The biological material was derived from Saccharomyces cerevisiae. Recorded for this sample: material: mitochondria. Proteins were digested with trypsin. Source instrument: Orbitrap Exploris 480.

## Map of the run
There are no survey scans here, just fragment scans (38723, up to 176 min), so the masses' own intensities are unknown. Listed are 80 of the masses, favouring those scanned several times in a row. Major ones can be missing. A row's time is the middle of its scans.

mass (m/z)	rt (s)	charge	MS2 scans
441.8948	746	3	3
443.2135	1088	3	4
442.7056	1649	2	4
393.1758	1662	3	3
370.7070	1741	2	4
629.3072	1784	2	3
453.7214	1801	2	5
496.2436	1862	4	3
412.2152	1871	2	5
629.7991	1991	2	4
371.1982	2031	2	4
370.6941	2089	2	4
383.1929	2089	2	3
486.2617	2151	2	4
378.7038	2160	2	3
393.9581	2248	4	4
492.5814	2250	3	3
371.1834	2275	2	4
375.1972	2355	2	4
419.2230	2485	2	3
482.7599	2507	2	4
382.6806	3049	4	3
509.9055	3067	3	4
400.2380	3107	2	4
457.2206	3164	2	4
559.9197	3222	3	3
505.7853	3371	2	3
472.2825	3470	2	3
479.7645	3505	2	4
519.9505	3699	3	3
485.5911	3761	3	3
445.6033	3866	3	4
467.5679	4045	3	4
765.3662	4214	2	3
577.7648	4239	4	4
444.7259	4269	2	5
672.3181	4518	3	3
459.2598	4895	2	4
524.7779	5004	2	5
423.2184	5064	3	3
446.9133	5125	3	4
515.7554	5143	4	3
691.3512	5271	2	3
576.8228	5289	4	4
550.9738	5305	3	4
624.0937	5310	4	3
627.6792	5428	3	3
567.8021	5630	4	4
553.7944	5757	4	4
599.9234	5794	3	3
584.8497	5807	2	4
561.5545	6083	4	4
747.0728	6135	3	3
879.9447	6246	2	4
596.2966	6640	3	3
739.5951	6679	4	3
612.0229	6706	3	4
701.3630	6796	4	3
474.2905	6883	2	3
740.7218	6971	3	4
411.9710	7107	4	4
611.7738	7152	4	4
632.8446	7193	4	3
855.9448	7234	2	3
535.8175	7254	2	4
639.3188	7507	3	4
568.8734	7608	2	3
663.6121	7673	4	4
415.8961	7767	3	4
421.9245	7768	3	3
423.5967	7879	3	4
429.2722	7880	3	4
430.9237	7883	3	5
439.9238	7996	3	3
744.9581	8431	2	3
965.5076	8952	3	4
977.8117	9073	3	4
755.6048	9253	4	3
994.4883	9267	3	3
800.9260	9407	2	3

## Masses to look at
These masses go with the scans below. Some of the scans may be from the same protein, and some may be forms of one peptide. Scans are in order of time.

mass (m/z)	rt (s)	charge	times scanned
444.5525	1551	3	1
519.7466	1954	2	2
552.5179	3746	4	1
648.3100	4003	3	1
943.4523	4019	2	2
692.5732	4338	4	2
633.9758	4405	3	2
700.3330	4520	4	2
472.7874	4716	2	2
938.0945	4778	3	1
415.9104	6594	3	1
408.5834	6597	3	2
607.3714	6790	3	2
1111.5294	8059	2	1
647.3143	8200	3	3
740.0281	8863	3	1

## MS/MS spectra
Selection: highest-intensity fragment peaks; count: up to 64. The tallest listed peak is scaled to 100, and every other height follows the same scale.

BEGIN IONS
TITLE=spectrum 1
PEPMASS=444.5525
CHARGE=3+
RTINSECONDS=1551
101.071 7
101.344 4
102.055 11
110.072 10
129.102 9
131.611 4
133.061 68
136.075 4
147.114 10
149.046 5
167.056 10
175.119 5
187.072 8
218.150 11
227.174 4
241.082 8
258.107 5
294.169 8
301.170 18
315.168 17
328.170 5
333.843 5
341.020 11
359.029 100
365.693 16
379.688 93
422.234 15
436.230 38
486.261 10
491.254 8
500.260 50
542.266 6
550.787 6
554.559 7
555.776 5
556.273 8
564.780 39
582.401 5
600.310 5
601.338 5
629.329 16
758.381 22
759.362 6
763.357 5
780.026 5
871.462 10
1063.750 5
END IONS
Possible identities:
  HRTPHEIQEAN (prob. 99%)
From: Cytochrome b-c1 complex subunit Rieske, mitochondrial (RIP1, P08067)
Fragment ions: Q immonium 101.071; E immonium 102.055; H immonium 110.072; y1 133.061; y2-NH3 187.072; int QE 258.107; b2 294.169; b5 2+ 315.168; b6 2+ 379.688; b7 2+ 436.230; b8-H2O 2+ 491.254; b8 2+ 500.260; b9-H2O 2+ 555.776; y5-H2O 556.273; b9 2+ 564.780; b10 2+ 600.310; b5 629.329; b6 758.381; b7 871.462

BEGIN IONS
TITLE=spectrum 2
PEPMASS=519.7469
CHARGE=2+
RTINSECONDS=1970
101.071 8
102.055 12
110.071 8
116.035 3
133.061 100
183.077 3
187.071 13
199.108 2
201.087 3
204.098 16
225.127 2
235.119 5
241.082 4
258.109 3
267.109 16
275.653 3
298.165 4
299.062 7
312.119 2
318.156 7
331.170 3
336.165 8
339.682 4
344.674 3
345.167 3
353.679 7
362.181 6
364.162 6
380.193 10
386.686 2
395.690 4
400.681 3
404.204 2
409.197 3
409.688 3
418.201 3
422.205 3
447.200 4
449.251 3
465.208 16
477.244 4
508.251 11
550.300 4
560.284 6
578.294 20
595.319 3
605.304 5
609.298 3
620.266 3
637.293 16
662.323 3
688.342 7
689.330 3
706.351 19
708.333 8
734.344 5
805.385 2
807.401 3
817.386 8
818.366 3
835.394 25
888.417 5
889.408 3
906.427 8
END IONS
Relative to scan 1, this peptide measures about 293.16 Da lighter. Recurring here: scan 1's y1. Moved by the same mass, divided by the ion's charge: scan 1's b5 to 336.165 (b3 here), b7 to 578.294 (b5 here), b8 2+ to 353.679 (b6 2+ here), b9 2+ to 418.201 (b7 2+ here).
Possible identities:
  TPHEIQEAN (prob. 99%)
From: Cytochrome b-c1 complex subunit Rieske, mitochondrial (RIP1, P08067)
Fragment ions: Q immonium 101.071; E immonium 102.055; H immonium 110.071; y1-NH3 116.035; y1 133.061; int EA-H2O 183.077; y2-NH3 187.071; b2 199.108; int EA 201.087; y2 204.098; int PH 235.119; int QE 258.109; int HE 267.109; b3-H2O 318.156; b3 336.165; b6-H2O 2+ 344.674; b6-NH3 2+ 345.167; b6 2+ 353.679; int HEI-H2O 362.181; int PHE 364.162; int HEI 380.193; b7-H2O 2+ 409.197; b7-NH3 2+ 409.688; b7 2+ 418.201; b4-H2O 447.200; b4 465.208; int PHEI 477.244; int HEIQ 508.251; a5 550.300; b5-H2O 560.284; b5 578.294; int PHEIQ 605.304; b6-H2O 688.342; b6-NH3 689.330; b6 706.351; int PHEIQE 734.344; a7 807.401; b7-H2O 817.386; b7-NH3 818.366; b7 835.394; b8-H2O 888.417; b8-NH3 889.408; b8 906.427

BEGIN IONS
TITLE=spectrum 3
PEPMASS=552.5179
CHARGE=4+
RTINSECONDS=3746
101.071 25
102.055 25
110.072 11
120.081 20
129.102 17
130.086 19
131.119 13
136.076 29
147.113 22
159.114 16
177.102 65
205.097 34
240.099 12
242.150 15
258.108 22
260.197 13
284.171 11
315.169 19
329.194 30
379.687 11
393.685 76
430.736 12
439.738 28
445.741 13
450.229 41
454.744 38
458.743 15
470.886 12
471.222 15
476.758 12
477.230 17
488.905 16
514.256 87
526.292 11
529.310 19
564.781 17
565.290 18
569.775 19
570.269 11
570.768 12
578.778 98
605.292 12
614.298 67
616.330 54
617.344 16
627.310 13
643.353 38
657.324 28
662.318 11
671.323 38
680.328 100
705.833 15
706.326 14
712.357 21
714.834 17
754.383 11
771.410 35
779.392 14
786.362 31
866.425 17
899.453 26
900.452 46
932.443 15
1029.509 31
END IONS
Possible identities:
  [+27.9949]-HRTPHEIQEANSVDM[+15.9949]SALK (prob. 45%)
  HRT[+27.9949]PHEIQEANSVDM[+15.9949]SALK (prob. 15%)
Positional isomers that this scan does not fully resolve.
From: Cytochrome b-c1 complex subunit Rieske, mitochondrial (RIP1, P08067), if the peptide is right
Fragment ions for the first candidate: Q immonium 101.071; E immonium 102.055; H immonium 110.072; y1-H2O 129.102; y1-NH3 130.086; y1 147.113; int QE-H2O 240.099; int IQ 242.150; int QE 258.108; y2 260.197; b6 2+ 393.685; b7 2+ 450.229; b8 2+ 514.256; y5 565.290; b9-H2O 2+ 569.775; b9-NH3 2+ 570.269; b9-NH3 2+ M+1 570.768; b9 2+ 578.778; b10-H2O 2+ 605.292; b10 2+ 614.298; y6-CH4SO 616.330; b5 657.324; y6-H2O 662.318; b11 2+ 671.323; y6 680.328; b12-H2O 2+ 705.833; b12-NH3 2+ 706.326; b12 2+ 714.834; y7 779.392; b6 786.362; y8 866.425; b7 899.453

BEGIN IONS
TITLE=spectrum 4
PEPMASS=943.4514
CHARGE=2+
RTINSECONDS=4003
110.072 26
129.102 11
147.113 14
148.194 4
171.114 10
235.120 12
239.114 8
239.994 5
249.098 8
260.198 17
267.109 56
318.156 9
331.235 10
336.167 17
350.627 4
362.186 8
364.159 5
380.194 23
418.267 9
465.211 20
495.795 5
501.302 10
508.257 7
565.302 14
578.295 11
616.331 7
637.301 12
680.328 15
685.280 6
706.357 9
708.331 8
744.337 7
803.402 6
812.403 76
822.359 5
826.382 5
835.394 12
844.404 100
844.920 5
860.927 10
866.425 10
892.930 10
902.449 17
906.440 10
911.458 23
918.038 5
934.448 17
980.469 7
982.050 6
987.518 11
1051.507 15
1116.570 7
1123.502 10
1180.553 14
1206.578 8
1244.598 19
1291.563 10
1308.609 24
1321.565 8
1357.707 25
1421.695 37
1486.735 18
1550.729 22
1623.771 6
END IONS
Against scan 2, the neutral mass is about 847.41 Da heavier. Shared peaks include that scan's b3, b4, b5, b6, b7 and b8. Shifted by that mass: that scan's y1 to 980.469 (y9 here), y2 to 1051.507 (y10 here).
Possible identities:
  TPHEIQEANSVDM[+15.9949]SALK (prob. 99%)
From: Cytochrome b-c1 complex subunit Rieske, mitochondrial (RIP1, P08067)
Fragment ions: H immonium 110.072; y1-H2O 129.102; y1 147.113; a2 171.114; int PH 235.120; int HE-CO 239.114; int HE-H2O 249.098; y2 260.198; int HE 267.109; b3-H2O 318.156; y3 331.235; b3 336.167; int HEI 380.194; y4 418.267; b4 465.211; y5-CH4SO 501.302; y5 565.302; b5 578.295; y6-CH4SO 616.331; y6 680.328; b6 706.357; y15-CH4SO 2+ 812.403; b7 835.394; y15 2+ 844.404; y16-CH4SO 2+ 860.927; y8 866.425; y16 2+ 892.930; b8 906.440; prec-CH4SO 2+ 911.458; prec-H2O 2+ 934.448; y9 980.469; y10-CH4SO 987.518; y10 1051.507; y11 1180.553; b11 1206.578; y12 1308.609; y13-CH4SO 1357.707; y13 1421.695; y14-CH4SO 1486.735; y14 1550.729

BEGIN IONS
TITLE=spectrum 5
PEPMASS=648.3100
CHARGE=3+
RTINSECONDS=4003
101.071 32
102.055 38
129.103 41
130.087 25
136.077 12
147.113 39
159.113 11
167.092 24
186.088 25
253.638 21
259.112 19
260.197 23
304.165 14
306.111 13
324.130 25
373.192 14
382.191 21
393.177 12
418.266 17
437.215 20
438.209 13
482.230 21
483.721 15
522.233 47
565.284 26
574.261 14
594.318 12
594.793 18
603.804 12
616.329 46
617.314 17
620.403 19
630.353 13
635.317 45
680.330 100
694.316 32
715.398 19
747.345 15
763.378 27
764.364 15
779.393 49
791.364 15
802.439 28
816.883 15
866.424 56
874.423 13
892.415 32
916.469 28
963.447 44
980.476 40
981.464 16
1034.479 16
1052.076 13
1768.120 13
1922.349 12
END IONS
Possible identities:
  TPH[+57.0215]EIQEANSVDM[+15.9949]SALK (prob. 50%)
  [+57.0215]-TPHEIQEANSVDM[+15.9949]SALK (prob. 15%)
  TPHE[+57.0215]IQEANSVDM[+15.9949]SALK (prob. 10%)
Positional isomers that this scan does not fully resolve.
From: Cytochrome b-c1 complex subunit Rieske, mitochondrial (RIP1, P08067), if the peptide is right
Fragment ions for the first candidate: Q immonium 101.071; E immonium 102.055; y1-H2O 129.103; y1-NH3 130.087; y1 147.113; int AN 186.088; y2 260.197; int M[+15.9949]SA 306.111; int H[+57.0215]E 324.130; b6 2+ 382.191; y4 418.266; int H[+57.0215]EI 437.215; b8 2+ 482.230; b4 522.233; b10-NH3 2+ 574.261; y6-CH4SO 616.329; b5-H2O 617.314; b5 635.317; y6 680.330; y7-CH4SO 715.398; b6 763.378; y7 779.393; int PH[+57.0215]EIQE 791.364; y8 866.424; b7 892.415; y9-CH4SO 916.469; b8 963.447; y9 980.476; y10-NH3 1034.479

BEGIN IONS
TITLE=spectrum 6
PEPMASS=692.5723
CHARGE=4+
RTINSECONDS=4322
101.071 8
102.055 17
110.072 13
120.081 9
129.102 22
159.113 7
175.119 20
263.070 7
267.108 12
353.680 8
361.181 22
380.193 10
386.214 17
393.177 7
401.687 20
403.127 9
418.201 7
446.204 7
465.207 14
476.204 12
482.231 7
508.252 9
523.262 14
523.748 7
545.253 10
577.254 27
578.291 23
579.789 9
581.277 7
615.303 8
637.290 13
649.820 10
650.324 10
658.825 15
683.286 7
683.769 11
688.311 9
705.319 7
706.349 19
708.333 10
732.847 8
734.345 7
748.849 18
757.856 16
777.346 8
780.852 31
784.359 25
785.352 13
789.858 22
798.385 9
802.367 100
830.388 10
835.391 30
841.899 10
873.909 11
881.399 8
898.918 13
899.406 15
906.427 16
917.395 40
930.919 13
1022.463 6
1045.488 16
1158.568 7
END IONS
Possible identities:
  TPHEIQEAN[-17.0265]SVDM[+15.9949]SALKDPQTDADR (prob. 40%)
From: Cytochrome b-c1 complex subunit Rieske, mitochondrial (RIP1, P08067), if the peptide is right
Fragment ions: Q immonium 101.071; E immonium 102.055; H immonium 110.072; y1 175.119; int DM[+15.9949] 263.070; int HE 267.108; b6 2+ 353.680; y3 361.181; int HEI 380.193; y7-NH3 2+ 393.177; y7 2+ 401.687; b7 2+ 418.201; b4 465.207; y4 476.204; int HEIQ 508.252; y5 577.254; b5 578.291; y10 2+ 579.789; y11 2+ 615.303; y12-H2O 2+ 649.820; y12-H2O 2+ M+1 650.324; y12 2+ 658.825; b19 3+ 688.311; y6 705.319; b6 706.349; int PHEIQE 734.345; y14-CH4SO 2+ 757.856; y14-H2O 2+ 780.852; y7-H2O 784.359; y7-NH3 785.352; y14 2+ 789.858; y7 802.367; y15-H2O 2+ 830.388; b7 835.391; y16-H2O 2+ 873.909; b8 906.427; y8 917.395; y9 1045.488; y10 1158.568

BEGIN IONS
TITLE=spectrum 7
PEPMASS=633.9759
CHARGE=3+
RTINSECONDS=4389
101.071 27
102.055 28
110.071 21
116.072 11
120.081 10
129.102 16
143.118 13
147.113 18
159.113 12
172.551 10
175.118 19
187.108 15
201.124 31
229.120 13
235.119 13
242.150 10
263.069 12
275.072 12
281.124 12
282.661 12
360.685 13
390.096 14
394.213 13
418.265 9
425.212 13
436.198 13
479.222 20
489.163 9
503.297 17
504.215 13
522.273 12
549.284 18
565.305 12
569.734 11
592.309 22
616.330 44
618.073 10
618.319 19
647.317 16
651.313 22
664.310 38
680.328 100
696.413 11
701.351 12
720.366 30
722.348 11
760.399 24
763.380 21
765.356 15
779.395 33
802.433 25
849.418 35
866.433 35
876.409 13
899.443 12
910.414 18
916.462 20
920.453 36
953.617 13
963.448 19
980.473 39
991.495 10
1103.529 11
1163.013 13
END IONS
Against scan 4, this peptide measures about 14.02 Da heavier. Shared peaks include that scan's y1, y4, y5, y6, y8 and y9. Moved by the same mass: that scan's b4 to 479.222, b5 to 592.309, b6 to 720.366, b7 to 849.418, b8 to 920.453.
Possible identities:
  TPHE[+14.0157]IQEANSVDM[+15.9949]SALK (prob. 85%)
From: Cytochrome b-c1 complex subunit Rieske, mitochondrial (RIP1, P08067)
Fragment ions: Q immonium 101.071; E immonium 102.055; H immonium 110.071; y1-H2O 129.102; y1 147.113; int SV-CO 159.113; int SV 187.108; y4-NH3 2+ 201.124; int PH 235.119; int IQ 242.150; int DM[+15.9949] 263.069; int HE[+14.0157] 281.124; b6 2+ 360.685; y4 418.265; b7 2+ 425.212; b4 479.222; y5 565.305; b5 592.309; y6-CH4SO 616.330; y6 680.328; b6 720.366; y7 779.395; y8-CH4SO 802.433; b7 849.418; y8 866.433; b8 920.453; y9-NH3 963.448; y9 980.473; b10-H2O 1103.529

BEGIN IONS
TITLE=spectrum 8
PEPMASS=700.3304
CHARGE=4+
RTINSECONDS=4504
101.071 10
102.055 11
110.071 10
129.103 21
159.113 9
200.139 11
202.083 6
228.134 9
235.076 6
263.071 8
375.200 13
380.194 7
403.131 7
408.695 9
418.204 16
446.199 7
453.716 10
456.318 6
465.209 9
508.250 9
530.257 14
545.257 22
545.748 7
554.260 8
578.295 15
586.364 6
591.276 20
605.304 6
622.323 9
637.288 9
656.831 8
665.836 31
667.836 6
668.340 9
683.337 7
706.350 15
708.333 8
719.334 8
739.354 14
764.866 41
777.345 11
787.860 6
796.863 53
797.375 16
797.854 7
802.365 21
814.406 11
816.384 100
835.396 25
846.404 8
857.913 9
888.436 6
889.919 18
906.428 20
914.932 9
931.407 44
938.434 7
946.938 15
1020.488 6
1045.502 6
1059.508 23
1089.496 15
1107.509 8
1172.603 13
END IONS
Relative to scan 4, this peptide measures about 912.40 Da heavier. Shared peaks include that scan's b4, b5, b6, b7 and b8. Moved by the same mass: scan 4's y1 to 1059.508 (y9 here), y2 to 1172.603 (y10 here).
Possible identities:
  TPHEIQEANSVDM[+15.9949]SALKDPQTDAD[+14.0157]R (prob. 80%)
  TPHEIQEANSVDM[+15.9949]SALKDPQTDADR[+14.0157] (prob. 10%)
Positional isomers that this scan does not fully resolve.
From: Cytochrome b-c1 complex subunit Rieske, mitochondrial (RIP1, P08067)
Fragment ions for the first candidate: Q immonium 101.071; E immonium 102.055; H immonium 110.071; int NS 202.083; int M[+15.9949]S 235.076; int DM[+15.9949] 263.071; y3 375.200; int HEI 380.194; y7 2+ 408.695; b7 2+ 418.204; b8 2+ 453.716; b4 465.209; int HEIQ 508.250; y9 2+ 530.257; b10-H2O 2+ 545.257; b10-NH3 2+ 545.748; b10 2+ 554.260; b5 578.295; y5 591.276; int PHEIQ 605.304; y11 2+ 622.323; y12-H2O 2+ 656.831; y12 2+ 665.836; b6 706.350; y6 719.334; y13 2+ 739.354; y14-CH4SO 2+ 764.866; y14-H2O 2+ 787.860; y14 2+ 796.863; y15-CH4SO 2+ 814.406; y7 816.384; b7 835.396; y15 2+ 846.404; y16-CH4SO 2+ 857.913; b8-H2O 888.436; y16 2+ 889.919; b8 906.428; y8 931.407; y17-NH3 2+ 938.434; y17 2+ 946.938; b9 1020.488; y9 1059.508; b10-H2O 1089.496; b10 1107.509; y10 1172.603

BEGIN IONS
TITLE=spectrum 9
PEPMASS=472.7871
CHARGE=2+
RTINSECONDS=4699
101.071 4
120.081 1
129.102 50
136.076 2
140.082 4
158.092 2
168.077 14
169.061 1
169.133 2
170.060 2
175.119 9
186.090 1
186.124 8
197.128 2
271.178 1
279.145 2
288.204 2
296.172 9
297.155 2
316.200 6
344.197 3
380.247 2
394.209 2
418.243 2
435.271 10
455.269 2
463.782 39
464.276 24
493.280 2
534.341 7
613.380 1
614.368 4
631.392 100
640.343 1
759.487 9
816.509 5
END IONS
Possible identities:
  QGKPVFIR (prob. 99%)
From: Cytochrome b-c1 complex subunit Rieske, mitochondrial (RIP1, P08067)
Fragment ions: a1 101.071; F immonium 120.081; a2 158.092; b2-H2O 168.077; b2-NH3 169.061; int PV-CO 169.133; y1 175.119; b2 186.090; int GK 186.124; int PV 197.128; y2-NH3 271.178; y2 288.204; b3-H2O 296.172; b3-NH3 297.155; y5 2+ 316.200; int PVF 344.197; y6 2+ 380.247; b4-NH3 394.209; y3-NH3 418.243; y3 435.271; prec-H2O 2+ 463.782; prec-NH3 2+ 464.276; b5-NH3 493.280; y4 534.341; y5-NH3 614.368; y5 631.392; b6-NH3 640.343; y6 759.487; y7 816.509

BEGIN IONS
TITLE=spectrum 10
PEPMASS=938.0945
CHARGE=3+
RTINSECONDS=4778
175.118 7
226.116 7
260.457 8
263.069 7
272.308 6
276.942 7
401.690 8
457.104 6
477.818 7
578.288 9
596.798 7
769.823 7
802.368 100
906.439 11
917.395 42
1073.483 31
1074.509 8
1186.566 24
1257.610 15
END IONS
Possible identities:
  TPHEIQEANSVDM[+15.9949]SALK[+27.9949]DPQTDADR (prob. 40%)
From: Cytochrome b-c1 complex subunit Rieske, mitochondrial (RIP1, P08067), if the peptide is right
Fragment ions: y1 175.118; int DM[+15.9949] 263.069; y7 2+ 401.690; b5 578.288; b14-NH3 2+ 769.823; y7 802.368; b8 906.439; y8 917.395; y9 1073.483; y10 1186.566; y11 1257.610

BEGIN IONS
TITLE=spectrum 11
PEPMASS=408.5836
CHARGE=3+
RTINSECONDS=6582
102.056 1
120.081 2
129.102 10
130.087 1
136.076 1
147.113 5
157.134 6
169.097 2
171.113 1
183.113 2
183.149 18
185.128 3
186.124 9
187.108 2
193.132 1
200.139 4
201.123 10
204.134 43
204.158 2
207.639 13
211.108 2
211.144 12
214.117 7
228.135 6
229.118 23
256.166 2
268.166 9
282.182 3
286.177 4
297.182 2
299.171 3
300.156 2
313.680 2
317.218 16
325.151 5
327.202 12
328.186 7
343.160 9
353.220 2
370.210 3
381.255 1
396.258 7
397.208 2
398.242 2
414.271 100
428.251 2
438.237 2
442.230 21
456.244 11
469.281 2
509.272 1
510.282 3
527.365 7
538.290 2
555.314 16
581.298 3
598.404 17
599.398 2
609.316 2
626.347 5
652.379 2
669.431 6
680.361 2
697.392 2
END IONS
Possible identities:
  VEVNLAAIPLGK (prob. 99%)
From: Cytochrome b-c1 complex subunit Rieske, mitochondrial (RIP1, P08067)
Fragment ions: E immonium 102.056; y1-H2O 129.102; y1-NH3 130.087; y1 147.113; int LA-CO 157.134; int LG 171.113; int IP-CO 183.149; int LA 185.128; y2-H2O 186.124; y2-NH3 187.108; int NL-CO 200.139; a2 201.123; y2 204.134; y4 2+ 207.639; b2-H2O 211.108; int IP 211.144; int VN 214.117; int NL 228.135; b2 229.118; int LAA 256.166; int PLG 268.166; int AIP 282.182; int NLA 299.171; y3 317.218; int EVN-H2O 325.151; int VNL 327.202; b3 328.186; int EVN 343.160; int AAIP 353.220; int NLAA 370.210; y4-H2O 396.258; int VNLA 398.242; y4 414.271; b4 442.230; int EVNL 456.244; b5-NH3 538.290; b5 555.314; b6 626.347; y7 669.431; b7-NH3 680.361; b7 697.392

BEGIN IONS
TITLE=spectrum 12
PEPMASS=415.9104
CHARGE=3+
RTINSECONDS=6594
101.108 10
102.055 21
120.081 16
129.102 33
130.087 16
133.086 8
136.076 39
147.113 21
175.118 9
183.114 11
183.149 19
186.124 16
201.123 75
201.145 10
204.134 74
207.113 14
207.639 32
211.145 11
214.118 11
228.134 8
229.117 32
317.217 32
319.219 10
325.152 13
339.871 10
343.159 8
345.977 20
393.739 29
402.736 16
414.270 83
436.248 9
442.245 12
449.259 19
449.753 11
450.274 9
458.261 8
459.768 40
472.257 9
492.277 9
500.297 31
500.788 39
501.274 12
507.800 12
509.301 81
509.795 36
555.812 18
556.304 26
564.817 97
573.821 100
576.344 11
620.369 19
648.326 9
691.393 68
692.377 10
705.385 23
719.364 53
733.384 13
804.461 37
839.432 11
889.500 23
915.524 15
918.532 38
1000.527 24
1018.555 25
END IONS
Possible identities: unassigned

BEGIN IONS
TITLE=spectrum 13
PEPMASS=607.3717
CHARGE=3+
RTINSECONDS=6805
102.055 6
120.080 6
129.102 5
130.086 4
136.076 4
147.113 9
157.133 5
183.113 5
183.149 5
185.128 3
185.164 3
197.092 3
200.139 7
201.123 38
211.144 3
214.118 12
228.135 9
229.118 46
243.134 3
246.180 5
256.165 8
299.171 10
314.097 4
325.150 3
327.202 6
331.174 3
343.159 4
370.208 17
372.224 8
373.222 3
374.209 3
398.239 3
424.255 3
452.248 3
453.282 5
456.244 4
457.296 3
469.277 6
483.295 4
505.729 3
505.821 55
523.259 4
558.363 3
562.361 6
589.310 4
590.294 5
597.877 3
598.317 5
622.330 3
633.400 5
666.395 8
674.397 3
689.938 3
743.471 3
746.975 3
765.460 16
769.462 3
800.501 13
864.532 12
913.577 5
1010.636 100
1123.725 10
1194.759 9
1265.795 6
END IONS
Relative to scan 11, the neutral mass is about 596.36 Da heavier. Recurring here: that scan's b2 and y1. Shifted by that mass, divided by the ion's charge: scan 11's y2 to 800.501 (y7 here), y3 to 913.577 (y8 here), y4 to 1010.636 (y9 here), y4 2+ to 505.821 (y9 2+ here), y7 to 1265.795 (y12 here).
Possible identities:
  VEVNLAAIPLGK[+57.0215]NVVVK (prob. 90%)
From: Cytochrome b-c1 complex subunit Rieske, mitochondrial (RIP1, P08067)
Fragment ions: E immonium 102.055; y1-H2O 129.102; y1-NH3 130.086; y1 147.113; int LA-CO 157.133; int IP-CO 183.149; int LA 185.128; int NL-CO 200.139; a2 201.123; int IP 211.144; int VN 214.118; int NL 228.135; b2 229.118; y2 246.180; int LAA 256.165; int NLA 299.171; int EVN-H2O 325.150; int VNL 327.202; int EVN 343.159; int NLAA 370.208; int VNLA 398.239; int PLGK[+57.0215] 453.282; int EVNL 456.244; y8 2+ 457.296; y9 2+ 505.821; y5 558.363; y10 2+ 562.361; y11 2+ 597.877; y12 2+ 633.400; int PLGK[+57.0215]NV 666.395; y13 2+ 689.938; y6 743.471; y14 2+ 746.975; y7 800.501; y8 913.577; y9 1010.636; y10 1123.725; y11 1194.759; y12 1265.795

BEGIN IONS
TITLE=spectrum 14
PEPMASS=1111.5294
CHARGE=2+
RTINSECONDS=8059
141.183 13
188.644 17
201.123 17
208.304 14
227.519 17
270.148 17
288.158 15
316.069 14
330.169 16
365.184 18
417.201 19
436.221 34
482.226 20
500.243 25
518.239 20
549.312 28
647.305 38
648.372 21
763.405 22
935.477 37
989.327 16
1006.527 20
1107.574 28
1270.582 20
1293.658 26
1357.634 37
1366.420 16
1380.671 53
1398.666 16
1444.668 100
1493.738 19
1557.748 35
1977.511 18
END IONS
Possible identities:
  STVETFISSM[+31.9898]TATADVLAM[+15.9949]AK (prob. 90%)
From: Cytochrome b-c1 complex subunit Rieske, mitochondrial (RIP1, P08067)
Fragment ions: y2-NH3 201.123; b3-H2O 270.148; b3 288.158; y3 365.184; b4 417.201; y4 436.221; b5-H2O 500.243; b5 518.239; y5 549.312; b6-H2O 647.305; y6 648.372; y7 763.405; y9 935.477; y10 1006.527; y11 1107.574; y12 1270.582; y13 1357.634; y14-CH4SO 1380.671; y14 1444.668; y15 1557.748

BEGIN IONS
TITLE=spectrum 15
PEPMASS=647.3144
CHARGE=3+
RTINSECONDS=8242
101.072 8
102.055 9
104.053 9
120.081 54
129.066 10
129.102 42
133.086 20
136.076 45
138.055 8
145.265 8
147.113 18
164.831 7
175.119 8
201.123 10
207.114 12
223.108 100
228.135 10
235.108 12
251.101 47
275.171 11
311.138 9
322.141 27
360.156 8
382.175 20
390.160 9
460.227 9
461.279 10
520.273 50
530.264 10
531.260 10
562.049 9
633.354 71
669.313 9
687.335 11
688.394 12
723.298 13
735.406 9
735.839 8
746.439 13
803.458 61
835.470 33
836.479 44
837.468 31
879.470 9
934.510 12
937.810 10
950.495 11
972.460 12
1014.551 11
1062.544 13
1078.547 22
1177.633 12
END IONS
Possible identities:
  SYAYFMVGAM[+15.9949]GLLSSAGAK (prob. 55%)
  SYAYFM[+15.9949]VGAMGLLSSAGAK (prob. 40%)
Positional isomers that this scan does not fully resolve.
From: Cytochrome b-c1 complex subunit Rieske, mitochondrial (RIP1, P08067)
Fragment ions for the first candidate: int GA-CO 101.072; M immonium 104.053; F immonium 120.081; int GA 129.066; y1-H2O 129.102; Y immonium 136.076; y1 147.113; y2-NH3 201.123; int YA-CO 207.114; a2 223.108; int VGA 228.135; int YA 235.108; b2 251.101; y3 275.171; int YF 311.138; b3 322.141; int AYF 382.175; y6 520.273; y12-NH3 2+ 531.260; y7 633.354; y8 746.439; y9 803.458; y10 950.495; y12-CH4SO 1014.551; y12 1078.547; y13 1177.633

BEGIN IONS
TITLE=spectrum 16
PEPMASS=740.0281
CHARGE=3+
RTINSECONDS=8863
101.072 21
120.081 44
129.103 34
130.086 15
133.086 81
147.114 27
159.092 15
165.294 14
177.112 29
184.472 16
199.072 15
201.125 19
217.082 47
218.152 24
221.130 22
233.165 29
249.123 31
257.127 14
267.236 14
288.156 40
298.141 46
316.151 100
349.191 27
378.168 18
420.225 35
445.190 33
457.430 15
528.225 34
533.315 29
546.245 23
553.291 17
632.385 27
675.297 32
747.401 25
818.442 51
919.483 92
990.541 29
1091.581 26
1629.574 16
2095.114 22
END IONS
Possible identities:
  [+27.9949]-STVETFISSM[+15.9949]TATADVLAMAK (prob. 85%)
From: Cytochrome b-c1 complex subunit Rieske, mitochondrial (RIP1, P08067)
Fragment ions: F immonium 120.081; y1-H2O 129.103; y1-NH3 130.086; y1 147.114; b2-H2O 199.072; y2-NH3 201.125; b2 217.082; y2 218.152; int TF-CO 221.130; int TF 249.123; a3 288.156; b3-H2O 298.141; b3 316.151; y3 349.191; int ETF 378.168; y4 420.225; b4 445.190; b5-H2O 528.225; y5 533.315; b5 546.245; y6 632.385; b6-H2O 675.297; y7 747.401; y8 818.442; y9 919.483; y10 990.541; y11 1091.581

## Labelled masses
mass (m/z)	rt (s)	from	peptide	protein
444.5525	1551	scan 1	HRTPHEIQEAN	RIP1
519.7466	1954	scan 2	TPHEIQEAN	RIP1
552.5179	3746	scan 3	[+27.9949]-HRTPHEIQEANSVDM[+15.9949]SALK (only a guess)	RIP1, if the peptide is right
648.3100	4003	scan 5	TPH[+57.0215]EIQEANSVDM[+15.9949]SALK (only a guess)	RIP1, if the peptide is right
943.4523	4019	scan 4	TPHEIQEANSVDM[+15.9949]SALK	RIP1
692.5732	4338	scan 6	TPHEIQEAN[-17.0265]SVDM[+15.9949]SALKDPQTDADR (only a guess)	RIP1, if the peptide is right
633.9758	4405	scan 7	TPHE[+14.0157]IQEANSVDM[+15.9949]SALK	RIP1
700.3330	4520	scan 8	TPHEIQEANSVDM[+15.9949]SALKDPQTDAD[+14.0157]R (site uncertain)	RIP1
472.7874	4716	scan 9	QGKPVFIR	RIP1
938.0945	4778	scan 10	TPHEIQEANSVDM[+15.9949]SALK[+27.9949]DPQTDADR (only a guess)	RIP1, if the peptide is right
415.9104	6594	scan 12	unknown	-
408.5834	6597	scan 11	VEVNLAAIPLGK	RIP1
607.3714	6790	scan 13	VEVNLAAIPLGK[+57.0215]NVVVK	RIP1
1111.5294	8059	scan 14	STVETFISSM[+31.9898]TATADVLAM[+15.9949]AK	RIP1
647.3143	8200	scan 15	SYAYFMVGAM[+15.9949]GLLSSAGAK (site uncertain)	RIP1
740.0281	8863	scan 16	[+27.9949]-STVETFISSM[+15.9949]TATADVLAMAK	RIP1

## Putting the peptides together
- Scans 1, 2, 4, 7, 8, 9, 11, 13, 14, 15 and 16: 9 peptides of Cytochrome b-c1 complex subunit Rieske, mitochondrial (RIP1, P08067). These scans cover residues 54-110 and 112-146 of its 215 residues. Scans 3, 5, 6 and 10 may belong here too.